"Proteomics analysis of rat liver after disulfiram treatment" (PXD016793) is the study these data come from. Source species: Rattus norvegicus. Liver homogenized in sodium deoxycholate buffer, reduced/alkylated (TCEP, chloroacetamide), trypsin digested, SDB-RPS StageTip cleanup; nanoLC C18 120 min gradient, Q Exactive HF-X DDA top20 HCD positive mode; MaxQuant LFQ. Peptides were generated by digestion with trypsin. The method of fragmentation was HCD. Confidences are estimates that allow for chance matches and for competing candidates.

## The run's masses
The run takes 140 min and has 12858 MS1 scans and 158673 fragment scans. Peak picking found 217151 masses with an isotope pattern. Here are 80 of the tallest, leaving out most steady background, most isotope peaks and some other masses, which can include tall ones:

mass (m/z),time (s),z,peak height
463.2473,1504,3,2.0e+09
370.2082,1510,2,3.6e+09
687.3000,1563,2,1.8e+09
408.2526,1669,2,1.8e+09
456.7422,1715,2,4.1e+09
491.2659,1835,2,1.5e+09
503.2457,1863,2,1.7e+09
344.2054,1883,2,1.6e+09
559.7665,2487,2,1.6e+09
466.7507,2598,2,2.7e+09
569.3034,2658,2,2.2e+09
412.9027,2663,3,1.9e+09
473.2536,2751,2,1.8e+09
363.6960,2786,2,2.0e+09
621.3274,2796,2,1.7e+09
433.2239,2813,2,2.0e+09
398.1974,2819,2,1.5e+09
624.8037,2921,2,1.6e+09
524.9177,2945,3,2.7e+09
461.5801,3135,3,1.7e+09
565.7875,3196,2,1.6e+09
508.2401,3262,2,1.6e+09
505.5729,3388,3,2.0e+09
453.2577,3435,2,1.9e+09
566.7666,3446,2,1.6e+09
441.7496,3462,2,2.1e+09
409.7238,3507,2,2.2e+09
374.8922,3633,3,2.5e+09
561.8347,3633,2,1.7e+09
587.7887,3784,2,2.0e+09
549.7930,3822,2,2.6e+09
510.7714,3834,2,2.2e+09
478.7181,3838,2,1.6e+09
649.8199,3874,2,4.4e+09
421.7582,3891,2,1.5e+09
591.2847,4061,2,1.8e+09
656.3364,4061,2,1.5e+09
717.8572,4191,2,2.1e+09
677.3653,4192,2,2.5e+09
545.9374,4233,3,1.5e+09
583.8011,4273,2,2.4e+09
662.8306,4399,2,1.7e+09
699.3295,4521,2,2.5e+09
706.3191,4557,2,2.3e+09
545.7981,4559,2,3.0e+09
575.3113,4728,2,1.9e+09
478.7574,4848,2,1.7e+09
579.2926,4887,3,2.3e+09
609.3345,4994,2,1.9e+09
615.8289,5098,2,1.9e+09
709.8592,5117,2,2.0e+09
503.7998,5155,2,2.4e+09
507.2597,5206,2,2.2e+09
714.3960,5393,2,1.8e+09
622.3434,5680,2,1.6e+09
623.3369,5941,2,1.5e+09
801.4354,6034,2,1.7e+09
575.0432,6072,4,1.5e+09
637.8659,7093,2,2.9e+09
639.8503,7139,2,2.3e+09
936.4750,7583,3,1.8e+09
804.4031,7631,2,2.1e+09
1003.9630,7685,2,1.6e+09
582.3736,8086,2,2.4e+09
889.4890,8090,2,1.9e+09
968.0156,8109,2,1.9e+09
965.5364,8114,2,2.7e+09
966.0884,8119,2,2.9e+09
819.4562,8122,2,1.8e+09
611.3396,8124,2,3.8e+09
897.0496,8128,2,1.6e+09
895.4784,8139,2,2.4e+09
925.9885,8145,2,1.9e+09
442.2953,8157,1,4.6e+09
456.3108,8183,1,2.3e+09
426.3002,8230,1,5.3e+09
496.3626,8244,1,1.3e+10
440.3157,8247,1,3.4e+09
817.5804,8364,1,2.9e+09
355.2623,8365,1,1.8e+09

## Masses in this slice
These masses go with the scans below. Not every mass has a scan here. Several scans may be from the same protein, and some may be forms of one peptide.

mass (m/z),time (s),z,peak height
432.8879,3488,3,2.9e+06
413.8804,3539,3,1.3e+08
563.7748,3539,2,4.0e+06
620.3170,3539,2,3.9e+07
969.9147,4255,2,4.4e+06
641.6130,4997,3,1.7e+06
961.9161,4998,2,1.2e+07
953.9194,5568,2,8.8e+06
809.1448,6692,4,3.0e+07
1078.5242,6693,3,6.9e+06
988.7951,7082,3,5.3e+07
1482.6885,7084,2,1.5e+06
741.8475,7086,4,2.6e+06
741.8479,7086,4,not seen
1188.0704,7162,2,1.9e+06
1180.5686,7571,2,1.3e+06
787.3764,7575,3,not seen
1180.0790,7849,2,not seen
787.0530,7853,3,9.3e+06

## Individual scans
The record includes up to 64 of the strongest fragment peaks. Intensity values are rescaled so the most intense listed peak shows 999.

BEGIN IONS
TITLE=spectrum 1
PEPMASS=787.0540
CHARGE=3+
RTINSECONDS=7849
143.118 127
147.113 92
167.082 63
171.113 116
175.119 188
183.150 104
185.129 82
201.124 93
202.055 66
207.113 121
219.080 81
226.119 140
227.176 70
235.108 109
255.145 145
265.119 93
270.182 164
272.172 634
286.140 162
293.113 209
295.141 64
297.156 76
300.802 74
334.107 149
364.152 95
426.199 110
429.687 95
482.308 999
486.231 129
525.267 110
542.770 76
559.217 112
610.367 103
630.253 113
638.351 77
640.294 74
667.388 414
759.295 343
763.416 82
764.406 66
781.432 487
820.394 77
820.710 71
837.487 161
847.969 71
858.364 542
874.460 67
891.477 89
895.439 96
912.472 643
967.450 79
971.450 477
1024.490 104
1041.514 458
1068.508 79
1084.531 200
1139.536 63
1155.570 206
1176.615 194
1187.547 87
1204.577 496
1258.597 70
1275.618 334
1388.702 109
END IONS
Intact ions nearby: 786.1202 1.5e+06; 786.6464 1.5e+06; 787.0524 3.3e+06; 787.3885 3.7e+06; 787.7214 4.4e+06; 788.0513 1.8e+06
What each peak is:
* 482.31 = y4
* 912.47 = y8
* 272.17 = y2
* 858.36 = b8
* 1204.58 = y10
* 781.43 = y7
* 971.45 = b9
* 1041.51 = y9
* 667.39 = y6
* 759.30 = b7
* 1275.62 = y11
* 293.11 = int YE
* 1155.57 = b11
* 1084.53 = b10
* 175.12 = y1
* 334.11 = b3
* 255.15 = y2-NH3
* 226.12 = int PQ
* 207.11 = int AY-CO
* 630.25 = b6
* 559.22 = b5
* 426.20 = int PQAE
* 525.27 = int PQAEV
* 1388.70 = y12
* 235.11 = int AY
* 1024.49 = y9-NH3
* 610.37 = y5
* 895.44 = y8-NH3
* 364.15 = int AYE
* 265.12 = int YE-CO
* 1187.55 = y10-NH3
* 185.13 = int LA
* 219.08 = b2
* 638.35 = int PQAEVL
* 297.16 = int PQA
* 1258.60 = y11-NH3
* 227.18 = int LL
* 764.41 = y7-NH3
Top hit: AM[+15.9949]DPQAEVLLAYEMNGQPLPR
ID confidence: very strong
Looks chimeric with: GIDLGDIQSSIESIK/2 at m/z 787.92, with y1 147.11, b2 171.11, b3 286.14, y7 763.42, y8 891.48, y11 1176.62

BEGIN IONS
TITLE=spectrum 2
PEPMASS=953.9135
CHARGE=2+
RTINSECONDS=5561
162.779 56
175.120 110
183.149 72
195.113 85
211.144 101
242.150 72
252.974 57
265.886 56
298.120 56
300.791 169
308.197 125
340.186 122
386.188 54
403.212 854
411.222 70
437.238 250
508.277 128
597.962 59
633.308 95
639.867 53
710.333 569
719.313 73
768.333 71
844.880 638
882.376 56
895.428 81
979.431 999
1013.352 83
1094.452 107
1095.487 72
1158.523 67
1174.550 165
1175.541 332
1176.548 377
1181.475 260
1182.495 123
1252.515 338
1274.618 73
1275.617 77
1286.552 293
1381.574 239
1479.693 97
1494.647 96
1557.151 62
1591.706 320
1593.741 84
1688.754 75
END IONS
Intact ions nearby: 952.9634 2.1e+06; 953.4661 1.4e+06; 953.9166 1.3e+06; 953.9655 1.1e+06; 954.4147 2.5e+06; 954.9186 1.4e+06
What each peak is:
* 979.43 = y8
* 403.21 = y3
* 844.88 = y15²⁺
* 1252.52 = y11
* 1591.71 = y14
* 1181.48 = y10
* 437.24 = int PPLE
* 1381.57 = y12
* 508.28 = int PPLEA
* 308.20 = int PPL
* 340.19 = int PLE
* 175.12 = y1
* 1094.45 = y9
* 211.14 = int PL
* 1494.65 = y13
* 195.11 = int PP
* 1688.75 = y15
* 719.31 = y6
* 183.15 = int PL-CO
* 411.22 = int PLEA
* 882.38 = y7
* 298.12 = b3-H2O
* 386.19 = y3-NH3
Top hit: MSPPLEASDPYSNDPMR
ID confidence: strong

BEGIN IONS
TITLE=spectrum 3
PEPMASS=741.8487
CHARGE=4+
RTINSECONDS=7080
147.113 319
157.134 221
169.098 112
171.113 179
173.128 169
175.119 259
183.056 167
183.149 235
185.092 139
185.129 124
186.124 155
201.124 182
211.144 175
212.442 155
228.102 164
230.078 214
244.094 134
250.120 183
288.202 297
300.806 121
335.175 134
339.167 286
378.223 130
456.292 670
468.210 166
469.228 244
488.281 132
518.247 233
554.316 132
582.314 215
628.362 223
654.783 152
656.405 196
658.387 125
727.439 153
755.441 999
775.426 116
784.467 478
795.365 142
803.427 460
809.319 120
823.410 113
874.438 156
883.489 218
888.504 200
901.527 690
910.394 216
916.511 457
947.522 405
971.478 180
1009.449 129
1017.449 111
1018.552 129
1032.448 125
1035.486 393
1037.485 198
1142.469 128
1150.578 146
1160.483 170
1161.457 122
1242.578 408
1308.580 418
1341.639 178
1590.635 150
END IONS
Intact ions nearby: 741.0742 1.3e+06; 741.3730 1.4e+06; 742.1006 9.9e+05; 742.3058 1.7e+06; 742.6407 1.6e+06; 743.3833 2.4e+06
What each peak is:
* 456.29 = y4
* 784.47 = y8
* 947.52 = y9
* 175.12 = y1
* 656.41 = y6
* 1160.48 = b10
* 727.44 = y7
* 1590.64 = b14
* 1018.55 = y10
* 1142.47 = b10-H2O
* 809.32 = b7-H2O
Top hit: ETEAHVC[+57.0215]FEGLDSDPTGTAYGASIPLAR
ID confidence: strong

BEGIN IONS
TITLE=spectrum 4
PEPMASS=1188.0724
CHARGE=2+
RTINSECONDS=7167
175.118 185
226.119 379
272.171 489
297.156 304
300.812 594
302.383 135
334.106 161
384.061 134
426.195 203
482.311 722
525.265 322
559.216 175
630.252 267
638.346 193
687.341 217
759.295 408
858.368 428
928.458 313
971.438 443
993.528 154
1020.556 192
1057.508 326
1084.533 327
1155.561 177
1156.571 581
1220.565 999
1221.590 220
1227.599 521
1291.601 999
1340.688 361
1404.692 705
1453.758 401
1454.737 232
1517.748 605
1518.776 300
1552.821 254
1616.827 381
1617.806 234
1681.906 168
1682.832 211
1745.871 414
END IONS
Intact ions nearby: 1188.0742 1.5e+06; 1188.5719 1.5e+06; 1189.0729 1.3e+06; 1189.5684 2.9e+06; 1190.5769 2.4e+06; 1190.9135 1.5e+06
Compared with scan 1, this peptide measures about 15.99 Da heavier. The peaks in common include that scan's b7, b8, b9, b10, b11, y1, y2 and y4. Moved by the same mass: that scan's y8 to 928.46, y9 to 1057.51, y10 to 1220.57, y11 to 1291.60, y12 to 1404.69.
What each peak is:
* 1291.60 = y11
* 1220.57 = y10
* 482.31 = y4
* 1404.69 = y12
* 1517.75 = y13
* 1156.57 = y10-CH4SO
* 1227.60 = y11-CH4SO
* 272.17 = y2
* 971.44 = b9
* 858.37 = b8
* 1745.87 = y15
* 759.30 = b7
* 1616.83 = y14
* 226.12 = int PQ
* 1340.69 = y12-CH4SO
* 1084.53 = b10
* 1057.51 = y9
* 525.27 = int PQAEV
* 928.46 = y8
* 297.16 = int PQA
* 630.25 = b6
* 426.20 = int PQAE
* 638.35 = int PQAEVL
* 175.12 = y1
* 1155.56 = b11
* 559.22 = b5
* 334.11 = b3
Top hit: AM[+15.9949]DPQAEVLLAYEM[+15.9949]NGQPLPR
ID confidence: very strong

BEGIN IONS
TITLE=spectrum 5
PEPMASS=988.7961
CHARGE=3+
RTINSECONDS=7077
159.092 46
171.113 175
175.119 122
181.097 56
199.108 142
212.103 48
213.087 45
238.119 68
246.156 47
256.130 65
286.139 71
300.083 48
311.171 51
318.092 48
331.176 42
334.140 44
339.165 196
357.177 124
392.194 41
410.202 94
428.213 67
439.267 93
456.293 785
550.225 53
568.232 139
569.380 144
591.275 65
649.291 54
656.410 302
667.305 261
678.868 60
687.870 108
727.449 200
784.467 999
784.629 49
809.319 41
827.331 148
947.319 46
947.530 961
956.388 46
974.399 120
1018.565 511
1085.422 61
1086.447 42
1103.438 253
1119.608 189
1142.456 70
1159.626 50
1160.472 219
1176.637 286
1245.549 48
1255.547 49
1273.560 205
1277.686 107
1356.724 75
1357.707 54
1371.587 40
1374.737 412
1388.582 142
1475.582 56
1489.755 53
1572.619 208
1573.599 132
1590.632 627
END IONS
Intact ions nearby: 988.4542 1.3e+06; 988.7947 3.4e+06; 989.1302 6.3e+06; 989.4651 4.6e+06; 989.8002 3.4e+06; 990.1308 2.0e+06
The same neutral mass as scan 3, in a different charge state and at about the same time. The peaks in common include scan 3's b14, y1, y4, y6, y7, y8, y9 and y10.
What each peak is:
* 784.47 = y8
* 947.53 = y9
* 456.29 = y4
* 1590.63 = b14
* 1018.57 = y10
* 1374.74 = y14
* 656.41 = y6
* 1176.64 = y12
* 667.31 = b6
* 1103.44 = b9
* 1160.47 = b10
* 1572.62 = b14-H2O
* 1273.56 = b11
* 727.45 = y7
* 1119.61 = y11
* 171.11 = int GL
* 827.33 = b7
* 569.38 = y5
* 199.11 = int PT
* 1388.58 = b12
* 568.23 = b5
* 357.18 = int PTGT
* 175.12 = y1
* 974.40 = b8
* 687.87 = y14²⁺
* 1277.69 = y13
* 439.27 = y4-NH3
* 1356.72 = y14-H2O
* 286.14 = int GLD
* 1142.46 = b10-H2O
* 238.12 = int PTG-H2O
* 428.21 = int PTGTA
* 591.28 = int PTGTAY
* 256.13 = int PTG
* 1085.42 = b9-H2O
* 678.87 = y14-H2O²⁺
* 181.10 = int PT-H2O
* 649.29 = b6-H2O
* 1357.71 = y14-NH3
* 1489.76 = y15
* 550.23 = b5-H2O
* 1159.63 = y12-NH3
* 1255.55 = b11-H2O
* 318.09 = int DSD
* 1245.55 = a11
* 300.08 = int DSD-H2O
* 246.16 = y2
* 956.39 = b8-H2O
* 213.09 = b2-H2O
* 334.14 = int FEG
* 809.32 = b7-H2O
Top hit: ETEAHVC[+57.0215]FEGLDSDPTGTAYGASIPLAR
ID confidence: very strong

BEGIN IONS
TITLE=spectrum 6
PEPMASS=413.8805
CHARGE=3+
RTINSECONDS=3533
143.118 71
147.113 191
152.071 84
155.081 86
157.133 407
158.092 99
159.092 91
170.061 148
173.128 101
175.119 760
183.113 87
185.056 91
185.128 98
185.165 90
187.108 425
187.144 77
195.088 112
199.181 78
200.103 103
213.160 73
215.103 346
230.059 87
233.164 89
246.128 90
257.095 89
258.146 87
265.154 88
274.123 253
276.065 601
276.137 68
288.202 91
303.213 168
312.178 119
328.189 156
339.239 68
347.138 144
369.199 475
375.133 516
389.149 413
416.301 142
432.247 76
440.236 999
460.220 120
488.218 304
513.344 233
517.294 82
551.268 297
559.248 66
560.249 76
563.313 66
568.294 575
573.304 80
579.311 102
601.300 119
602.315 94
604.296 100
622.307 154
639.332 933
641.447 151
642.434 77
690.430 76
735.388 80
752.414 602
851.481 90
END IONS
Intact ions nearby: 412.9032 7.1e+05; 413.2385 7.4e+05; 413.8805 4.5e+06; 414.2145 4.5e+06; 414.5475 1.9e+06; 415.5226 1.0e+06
What each peak is:
* 440.24 = y4
* 639.33 = y6
* 175.12 = y1
* 752.41 = y7
* 276.07 = int C[+57.0215]D
* 568.29 = y5
* 375.13 = int C[+57.0215]DV
* 369.20 = y3
* 187.11 = int DV-CO
* 389.15 = b3
* 157.13 = int LA-CO
* 215.10 = int DV
* 488.22 = b4
* 551.27 = y5-NH3
* 274.12 = b2
* 328.19 = int DVL
* 622.31 = y6-NH3
* 460.22 = a4
* 601.30 = b5
* 312.18 = y2
* 195.09 = int GH
* 200.10 = int AQ
* 158.09 = y1-NH3
* 185.13 = int LA
* 246.13 = a2
* 185.17 = int VL-CO
* 851.48 = y8
* 573.30 = a5
* 735.39 = y7-NH3
* 213.16 = int VL
* 276.14 = y5-NH3²⁺
Top hit: LC[+57.0215]DVLAQAGHR
ID confidence: very strong

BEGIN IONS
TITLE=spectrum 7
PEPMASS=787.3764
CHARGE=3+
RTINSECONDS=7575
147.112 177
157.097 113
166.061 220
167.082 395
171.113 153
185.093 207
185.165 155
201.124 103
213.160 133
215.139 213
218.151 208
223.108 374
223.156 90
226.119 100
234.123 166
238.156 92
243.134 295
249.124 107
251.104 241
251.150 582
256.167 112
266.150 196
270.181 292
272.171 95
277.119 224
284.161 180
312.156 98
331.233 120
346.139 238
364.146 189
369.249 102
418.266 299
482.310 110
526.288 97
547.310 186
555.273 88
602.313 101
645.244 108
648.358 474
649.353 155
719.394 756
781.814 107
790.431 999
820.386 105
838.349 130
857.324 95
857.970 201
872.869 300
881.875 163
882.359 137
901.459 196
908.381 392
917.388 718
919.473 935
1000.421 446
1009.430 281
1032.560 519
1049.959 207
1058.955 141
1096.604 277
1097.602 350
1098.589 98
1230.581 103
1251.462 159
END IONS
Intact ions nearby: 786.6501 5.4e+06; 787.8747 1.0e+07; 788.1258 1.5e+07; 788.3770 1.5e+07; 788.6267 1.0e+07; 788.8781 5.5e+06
What each peak is: none
Top hit: no reliable match

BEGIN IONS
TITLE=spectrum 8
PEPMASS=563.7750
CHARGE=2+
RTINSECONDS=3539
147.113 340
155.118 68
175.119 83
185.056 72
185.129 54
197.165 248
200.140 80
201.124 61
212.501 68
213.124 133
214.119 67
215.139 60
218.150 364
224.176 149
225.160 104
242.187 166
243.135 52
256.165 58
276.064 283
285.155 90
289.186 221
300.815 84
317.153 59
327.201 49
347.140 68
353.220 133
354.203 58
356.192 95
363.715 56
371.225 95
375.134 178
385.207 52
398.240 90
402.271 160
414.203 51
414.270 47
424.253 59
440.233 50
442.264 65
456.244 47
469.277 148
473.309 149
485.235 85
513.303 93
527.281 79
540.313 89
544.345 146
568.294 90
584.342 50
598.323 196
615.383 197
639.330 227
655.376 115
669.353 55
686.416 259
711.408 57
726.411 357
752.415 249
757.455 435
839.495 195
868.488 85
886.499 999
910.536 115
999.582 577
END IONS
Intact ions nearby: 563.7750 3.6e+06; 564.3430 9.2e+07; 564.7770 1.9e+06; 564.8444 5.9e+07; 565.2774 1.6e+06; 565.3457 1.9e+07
Against scan 6, the neutral mass is about 113.08 Da lighter. The two peak together, so the shorter may have broken off the longer in the ion source. The peaks in common include that scan's y1, y4, y5, y6 and y7. Moved by the same mass: scan 6's b3 to 276.06 (b2 here), b4 to 375.13 (b3 here).
What each peak is:
* 276.06 = b2
* 752.42 = y7
* 639.33 = y6
* 375.13 = b3
* 568.29 = y5
* 175.12 = y1
* 347.14 = a3
* 440.23 = y4
Top hit: C[+57.0215]DVLAQAGHR
ID confidence: strong

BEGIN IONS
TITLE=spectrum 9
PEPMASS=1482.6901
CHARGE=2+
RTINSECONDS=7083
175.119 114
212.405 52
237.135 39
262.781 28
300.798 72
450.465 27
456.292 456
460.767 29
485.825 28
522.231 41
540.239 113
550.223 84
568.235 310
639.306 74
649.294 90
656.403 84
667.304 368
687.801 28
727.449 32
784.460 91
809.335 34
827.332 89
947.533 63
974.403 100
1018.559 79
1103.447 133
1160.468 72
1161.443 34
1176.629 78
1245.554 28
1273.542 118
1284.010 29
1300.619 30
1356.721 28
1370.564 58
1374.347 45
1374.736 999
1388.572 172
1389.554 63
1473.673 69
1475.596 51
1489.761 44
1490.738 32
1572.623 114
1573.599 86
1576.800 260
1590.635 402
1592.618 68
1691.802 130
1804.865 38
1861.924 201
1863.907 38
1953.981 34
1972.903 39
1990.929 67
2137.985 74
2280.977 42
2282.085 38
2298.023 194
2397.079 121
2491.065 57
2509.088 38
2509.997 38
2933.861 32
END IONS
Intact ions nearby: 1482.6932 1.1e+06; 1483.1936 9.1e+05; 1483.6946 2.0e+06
The same neutral mass as scan 3, at another charge and at about the same time. Recurring here: that scan's b14, y1, y4, y6, y7, y8, y9 and y10.
What each peak is:
* 1374.74 = y14
* 456.29 = y4
* 1590.64 = b14
* 667.30 = b6
* 568.24 = b5
* 1576.80 = y16
* 1861.92 = y19
* 1388.57 = b12
* 1103.45 = b9
* 1691.80 = y17
* 1273.54 = b11
* 175.12 = y1
* 1572.62 = b14-H2O
* 540.24 = a5
* 974.40 = b8
* 784.46 = y8
* 649.29 = b6-H2O
* 827.33 = b7
* 550.22 = b5-H2O
* 656.40 = y6
* 1018.56 = y10
* 1176.63 = y12
* 639.31 = a6
* 1160.47 = b10
* 1473.67 = precursor-H2O²⁺
* 947.53 = y9
* 1370.56 = b12-H2O
* 2491.07 = b24-H2O
* 1475.60 = b13
* 1489.76 = y15
* 237.14 = int HV
* 2509.09 = b24
* 809.34 = b7-H2O
* 727.45 = y7
* 1356.72 = y14-H2O
* 1245.55 = a11
Top hit: ETEAHVC[+57.0215]FEGLDSDPTGTAYGASIPLAR
ID confidence: very strong

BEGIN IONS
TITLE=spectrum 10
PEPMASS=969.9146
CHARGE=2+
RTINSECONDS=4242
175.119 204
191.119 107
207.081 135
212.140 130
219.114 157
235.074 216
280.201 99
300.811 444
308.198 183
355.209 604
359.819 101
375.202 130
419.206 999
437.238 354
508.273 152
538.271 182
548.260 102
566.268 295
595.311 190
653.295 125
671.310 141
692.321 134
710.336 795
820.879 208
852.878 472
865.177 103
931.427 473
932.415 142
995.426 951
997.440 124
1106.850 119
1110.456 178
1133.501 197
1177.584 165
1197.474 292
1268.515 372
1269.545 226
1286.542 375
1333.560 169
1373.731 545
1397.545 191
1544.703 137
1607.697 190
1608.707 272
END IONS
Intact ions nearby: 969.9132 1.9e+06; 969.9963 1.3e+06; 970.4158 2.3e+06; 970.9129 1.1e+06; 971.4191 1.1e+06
What each peak is:
* 419.21 = y3
* 995.43 = y8
* 355.21 = y3-CH4SO
* 931.43 = y8-CH4SO
* 852.88 = y15²⁺
* 1268.52 = y11
* 437.24 = int PPLE
* 1197.47 = y10
* 1608.71 = y14 iso1
* 235.07 = b2
* 820.88 = y15-CH4SO²⁺
* 175.12 = y1
* 1397.55 = y12
* 595.31 = int PPLEAS
* 1607.70 = y14
* 308.20 = int PPL
* 1110.46 = y9
* 1333.56 = y12-CH4SO
* 508.27 = int PPLEA
* 671.31 = b6
* 207.08 = a2
* 653.30 = b6-H2O
Top hit: M[+15.9949]SPPLEASDPYSNDPM[+15.9949]R
ID confidence: very strong

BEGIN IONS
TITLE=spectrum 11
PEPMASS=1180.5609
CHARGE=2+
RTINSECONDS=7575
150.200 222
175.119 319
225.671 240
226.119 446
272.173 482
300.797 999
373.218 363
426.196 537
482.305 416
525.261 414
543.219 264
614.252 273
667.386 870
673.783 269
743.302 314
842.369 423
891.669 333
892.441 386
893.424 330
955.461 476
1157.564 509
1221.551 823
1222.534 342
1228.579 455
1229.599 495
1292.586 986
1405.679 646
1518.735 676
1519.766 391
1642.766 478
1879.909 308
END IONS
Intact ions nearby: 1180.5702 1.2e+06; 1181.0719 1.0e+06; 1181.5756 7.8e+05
Compared with scan 1, this peptide measures about 0.97 Da heavier. Recurring here: scan 1's y1, y2, y4 and y6.
What each peak is:
* 1292.59 = y11
* 667.39 = y6
* 1221.55 = y10
* 1518.74 = y13
* 1405.68 = y12
* 426.20 = int PQAE
* 272.17 = y2
* 955.46 = b9
* 226.12 = int PQ
* 842.37 = b8
* 482.31 = y4
* 525.26 = int PQAEV
* 175.12 = y1
* 743.30 = b7
* 614.25 = b6
* 543.22 = b5
Top hit: AMDPQAEVLLAYEM[+15.9949]N[+0.9840]GQPLPR
ID confidence: strong

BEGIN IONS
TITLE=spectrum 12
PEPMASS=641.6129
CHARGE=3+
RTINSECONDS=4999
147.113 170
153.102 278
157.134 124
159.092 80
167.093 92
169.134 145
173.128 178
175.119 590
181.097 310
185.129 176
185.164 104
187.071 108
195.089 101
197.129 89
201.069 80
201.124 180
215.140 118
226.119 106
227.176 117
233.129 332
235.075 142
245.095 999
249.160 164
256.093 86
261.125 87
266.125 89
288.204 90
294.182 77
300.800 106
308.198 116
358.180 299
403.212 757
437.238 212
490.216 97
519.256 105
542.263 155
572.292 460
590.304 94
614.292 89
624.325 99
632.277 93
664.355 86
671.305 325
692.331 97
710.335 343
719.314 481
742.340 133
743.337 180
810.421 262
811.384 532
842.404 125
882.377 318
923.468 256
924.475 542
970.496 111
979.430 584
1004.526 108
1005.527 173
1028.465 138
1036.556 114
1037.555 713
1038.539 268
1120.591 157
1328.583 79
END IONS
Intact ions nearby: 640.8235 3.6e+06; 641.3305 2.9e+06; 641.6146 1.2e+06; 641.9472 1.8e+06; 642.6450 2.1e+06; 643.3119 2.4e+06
Compared with scan 10, this peptide measures about 16.00 Da lighter. Recurring here: that scan's b2, b6 and y1. Shifted by that mass: scan 10's y3 to 403.21, y8 to 979.43.
What each peak is:
* 403.21 = y3
* 175.12 = y1
* 979.43 = y8
* 719.31 = y6
* 671.31 = b6
* 882.38 = y7
* 437.24 = int PPLE
* 542.26 = b5
* 235.08 = b2
* 742.34 = b7
* 308.20 = int PPL
* 490.22 = y8²⁺
* 632.28 = y5
Top hit: M[+15.9949]SPPLEASDPYSNDPMR
ID confidence: very strong

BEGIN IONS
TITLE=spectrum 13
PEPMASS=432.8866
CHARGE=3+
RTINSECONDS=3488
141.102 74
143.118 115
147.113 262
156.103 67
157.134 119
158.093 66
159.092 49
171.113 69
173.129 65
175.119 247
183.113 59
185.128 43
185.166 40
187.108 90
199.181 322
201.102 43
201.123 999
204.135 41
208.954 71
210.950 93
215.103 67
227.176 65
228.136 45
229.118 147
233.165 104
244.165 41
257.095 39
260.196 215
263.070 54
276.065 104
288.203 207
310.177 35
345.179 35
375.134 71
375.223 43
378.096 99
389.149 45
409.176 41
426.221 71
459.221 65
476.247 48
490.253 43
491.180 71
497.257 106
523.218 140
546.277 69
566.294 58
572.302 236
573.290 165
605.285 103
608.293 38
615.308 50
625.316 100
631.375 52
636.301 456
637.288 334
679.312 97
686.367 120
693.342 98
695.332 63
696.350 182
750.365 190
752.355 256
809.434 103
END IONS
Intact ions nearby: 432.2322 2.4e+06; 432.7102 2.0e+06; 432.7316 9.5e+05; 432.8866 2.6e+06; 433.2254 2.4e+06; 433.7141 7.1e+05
What each peak is:
* 175.12 = y1
* 696.35 = y6
* 497.26 = y4
* 809.43 = y7
* 625.32 = y5
* 426.22 = y3
* 158.09 = y1-NH3
* 389.15 = b3
* 608.29 = y5-NH3
Top hit: LC[+57.0215]DVLAQAGH[+57.0215]R
ID confidence: weak

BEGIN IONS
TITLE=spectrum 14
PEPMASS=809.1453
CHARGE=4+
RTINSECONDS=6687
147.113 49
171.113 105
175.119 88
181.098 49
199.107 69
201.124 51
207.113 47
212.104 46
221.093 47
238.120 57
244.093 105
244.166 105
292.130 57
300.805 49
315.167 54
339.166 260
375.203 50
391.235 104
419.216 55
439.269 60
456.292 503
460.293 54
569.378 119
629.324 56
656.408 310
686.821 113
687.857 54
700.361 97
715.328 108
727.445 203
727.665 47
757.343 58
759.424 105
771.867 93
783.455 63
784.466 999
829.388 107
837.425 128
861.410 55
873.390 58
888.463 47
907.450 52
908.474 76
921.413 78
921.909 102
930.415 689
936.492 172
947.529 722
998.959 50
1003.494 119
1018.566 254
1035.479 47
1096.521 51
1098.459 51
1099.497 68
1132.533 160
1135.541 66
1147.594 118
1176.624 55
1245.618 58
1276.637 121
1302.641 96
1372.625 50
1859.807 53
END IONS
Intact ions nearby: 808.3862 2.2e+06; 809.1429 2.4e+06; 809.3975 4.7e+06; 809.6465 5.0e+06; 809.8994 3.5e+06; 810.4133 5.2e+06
Compared with scan 5, the neutral mass is about 269.19 Da heavier. Recurring here: scan 5's y4, y5, y6, y7, y8, y9, y10 and y12. Shifted by that mass: that scan's b5 to 837.43 (b7 here), b6 to 936.49 (b8 here), b7 to 1096.52 (b9 here), b9 to 1372.63 (b11 here), b14 to 1859.81 (b16 here).
What each peak is:
* 784.47 = y8
* 947.53 = y9
* 930.42 = b16²⁺
* 456.29 = y4
* 656.41 = y6
* 1018.57 = y10
* 727.45 = y7
* 936.49 = b8
* 837.43 = b7
* 569.38 = y5
* 686.82 = b11²⁺
* 715.33 = b12²⁺
* 829.39 = b14²⁺
* 171.11 = int GL
* 921.91 = b16-NH3²⁺
* 700.36 = b6
* 771.87 = b13²⁺
* 175.12 = y1
* 921.41 = b16-H2O²⁺
* 199.11 = int PT
* 1099.50 = b20-H2O²⁺
* 439.27 = y4-NH3
* 292.13 = int AYG
* 629.32 = b5
* 419.22 = b7²⁺
* 1176.62 = y12
* 315.17 = b5²⁺
* 1859.81 = b16
* 1096.52 = b9
* 201.12 = int SI
* 1372.63 = b11
* 181.10 = int PT-H2O
* 221.09 = int YG
Top hit: LRETEAHVC[+57.0215]FEGLDSDPTGTAYGASIPLAR
ID confidence: very strong

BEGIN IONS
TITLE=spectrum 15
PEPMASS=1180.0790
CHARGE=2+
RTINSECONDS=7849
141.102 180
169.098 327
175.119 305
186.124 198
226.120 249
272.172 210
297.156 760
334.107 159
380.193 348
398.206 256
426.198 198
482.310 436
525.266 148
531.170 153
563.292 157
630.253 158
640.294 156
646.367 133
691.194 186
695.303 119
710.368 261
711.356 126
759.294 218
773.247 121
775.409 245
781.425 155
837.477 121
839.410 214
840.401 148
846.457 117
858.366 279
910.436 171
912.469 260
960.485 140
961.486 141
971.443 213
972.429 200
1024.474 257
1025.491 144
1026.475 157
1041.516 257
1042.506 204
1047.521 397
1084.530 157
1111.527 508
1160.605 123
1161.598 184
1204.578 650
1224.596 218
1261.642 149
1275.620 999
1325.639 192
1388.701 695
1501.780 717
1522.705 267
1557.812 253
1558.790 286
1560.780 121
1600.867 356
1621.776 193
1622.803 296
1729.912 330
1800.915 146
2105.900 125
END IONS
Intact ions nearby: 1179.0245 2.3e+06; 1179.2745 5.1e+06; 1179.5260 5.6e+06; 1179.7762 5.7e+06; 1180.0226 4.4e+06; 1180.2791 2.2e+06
Same neutral mass as scan 1, at another charge and at about the same time. Recurring here: scan 1's y2, y4, y7, y8, y9, y10, y11 and y12.
What each peak is:
* 1275.62 = y11
* 297.16 = int PQA
* 1501.78 = y13
* 1388.70 = y12
* 1204.58 = y10
* 482.31 = y4
* 1600.87 = y14
* 1729.91 = y15
* 175.12 = y1
* 858.37 = b8
* 912.47 = y8
* 1041.52 = y9
* 1024.47 = y9-NH3
* 226.12 = int PQ
* 759.29 = b7
* 971.44 = b9
* 272.17 = y2
* 426.20 = int PQAE
* 334.11 = b3
* 630.25 = b6
* 1084.53 = b10
* 781.43 = y7
* 525.27 = int PQAEV
* 1800.92 = y16
* 695.30 = b7-CH4SO
Top hit: AM[+15.9949]DPQAEVLLAYEMNGQPLPR
ID confidence: very strong

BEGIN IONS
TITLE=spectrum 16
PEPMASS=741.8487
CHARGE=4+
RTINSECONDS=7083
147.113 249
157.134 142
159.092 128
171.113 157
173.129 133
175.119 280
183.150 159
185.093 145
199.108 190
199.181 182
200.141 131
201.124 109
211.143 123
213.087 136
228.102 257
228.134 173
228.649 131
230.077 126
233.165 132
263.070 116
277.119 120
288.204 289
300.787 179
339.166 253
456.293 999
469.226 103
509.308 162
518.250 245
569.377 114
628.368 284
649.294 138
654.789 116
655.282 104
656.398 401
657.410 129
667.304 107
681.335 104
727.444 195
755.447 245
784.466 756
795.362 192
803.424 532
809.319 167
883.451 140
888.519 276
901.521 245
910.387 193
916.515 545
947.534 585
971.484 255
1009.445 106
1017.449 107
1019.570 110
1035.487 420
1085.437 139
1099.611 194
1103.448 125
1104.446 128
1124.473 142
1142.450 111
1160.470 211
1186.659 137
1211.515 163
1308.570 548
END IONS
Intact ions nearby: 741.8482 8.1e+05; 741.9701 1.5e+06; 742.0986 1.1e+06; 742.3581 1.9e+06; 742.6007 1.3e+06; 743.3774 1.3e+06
Same precursor as scan 3 and at about the same time. The peaks in common include scan 3's b10, y1, y4, y7, y8 and y9.
What each peak is:
* 456.29 = y4
* 784.47 = y8
* 947.53 = y9
* 175.12 = y1
* 1160.47 = b10
* 727.44 = y7
* 809.32 = b7-H2O
* 1085.44 = b9-H2O
* 649.29 = b6-H2O
* 213.09 = b2-H2O
* 228.65 = y4²⁺
* 1104.45 = b9 iso1
* 1103.45 = b9
* 569.38 = y5
* 1142.45 = b10-H2O
* 667.30 = b6
Top hit: ETEAHVC[+57.0215]FEGLDSDPTGTAYGASIPLAR
ID confidence: strong

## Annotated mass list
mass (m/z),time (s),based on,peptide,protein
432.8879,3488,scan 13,LC[+57.0215]DVLAQAGH[+57.0215]R (only a guess),"Suox, if the peptide is right"
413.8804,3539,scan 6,LC[+57.0215]DVLAQAGHR,Suox
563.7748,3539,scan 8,C[+57.0215]DVLAQAGHR,Suox
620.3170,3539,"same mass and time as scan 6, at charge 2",LC[+57.0215]DVLAQAGHR,Suox
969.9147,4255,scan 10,M[+15.9949]SPPLEASDPYSNDPM[+15.9949]R,Suox
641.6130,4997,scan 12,M[+15.9949]SPPLEASDPYSNDPMR,Suox
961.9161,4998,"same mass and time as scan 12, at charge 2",M[+15.9949]SPPLEASDPYSNDPMR,Suox
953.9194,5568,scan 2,MSPPLEASDPYSNDPMR,Suox
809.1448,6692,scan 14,LRETEAHVC[+57.0215]FEGLDSDPTGTAYGASIPLAR,Suox
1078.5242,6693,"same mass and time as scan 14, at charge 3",LRETEAHVC[+57.0215]FEGLDSDPTGTAYGASIPLAR,Suox
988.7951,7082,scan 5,ETEAHVC[+57.0215]FEGLDSDPTGTAYGASIPLAR,Suox
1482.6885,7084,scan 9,ETEAHVC[+57.0215]FEGLDSDPTGTAYGASIPLAR,Suox
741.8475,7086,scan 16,ETEAHVC[+57.0215]FEGLDSDPTGTAYGASIPLAR,Suox
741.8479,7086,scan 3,ETEAHVC[+57.0215]FEGLDSDPTGTAYGASIPLAR,Suox
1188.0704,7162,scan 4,AM[+15.9949]DPQAEVLLAYEM[+15.9949]NGQPLPR,Suox
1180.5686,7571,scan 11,AMDPQAEVLLAYEM[+15.9949]N[+0.9840]GQPLPR,Suox
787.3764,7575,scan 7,unknown,-
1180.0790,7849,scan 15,AM[+15.9949]DPQAEVLLAYEMNGQPLPR,Suox
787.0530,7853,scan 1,AM[+15.9949]DPQAEVLLAYEMNGQPLPR,Suox

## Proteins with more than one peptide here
- Scans 1, 2, 3, 4, 5, 6, 8, 9, 10, 11, 12, 14, 15 and 16: 6 peptides of Sulfite oxidase, mitochondrial (Suox, Q07116). These scans cover residues 167-183 and 299-360 of its 546 residues. Scan 13 may belong here too.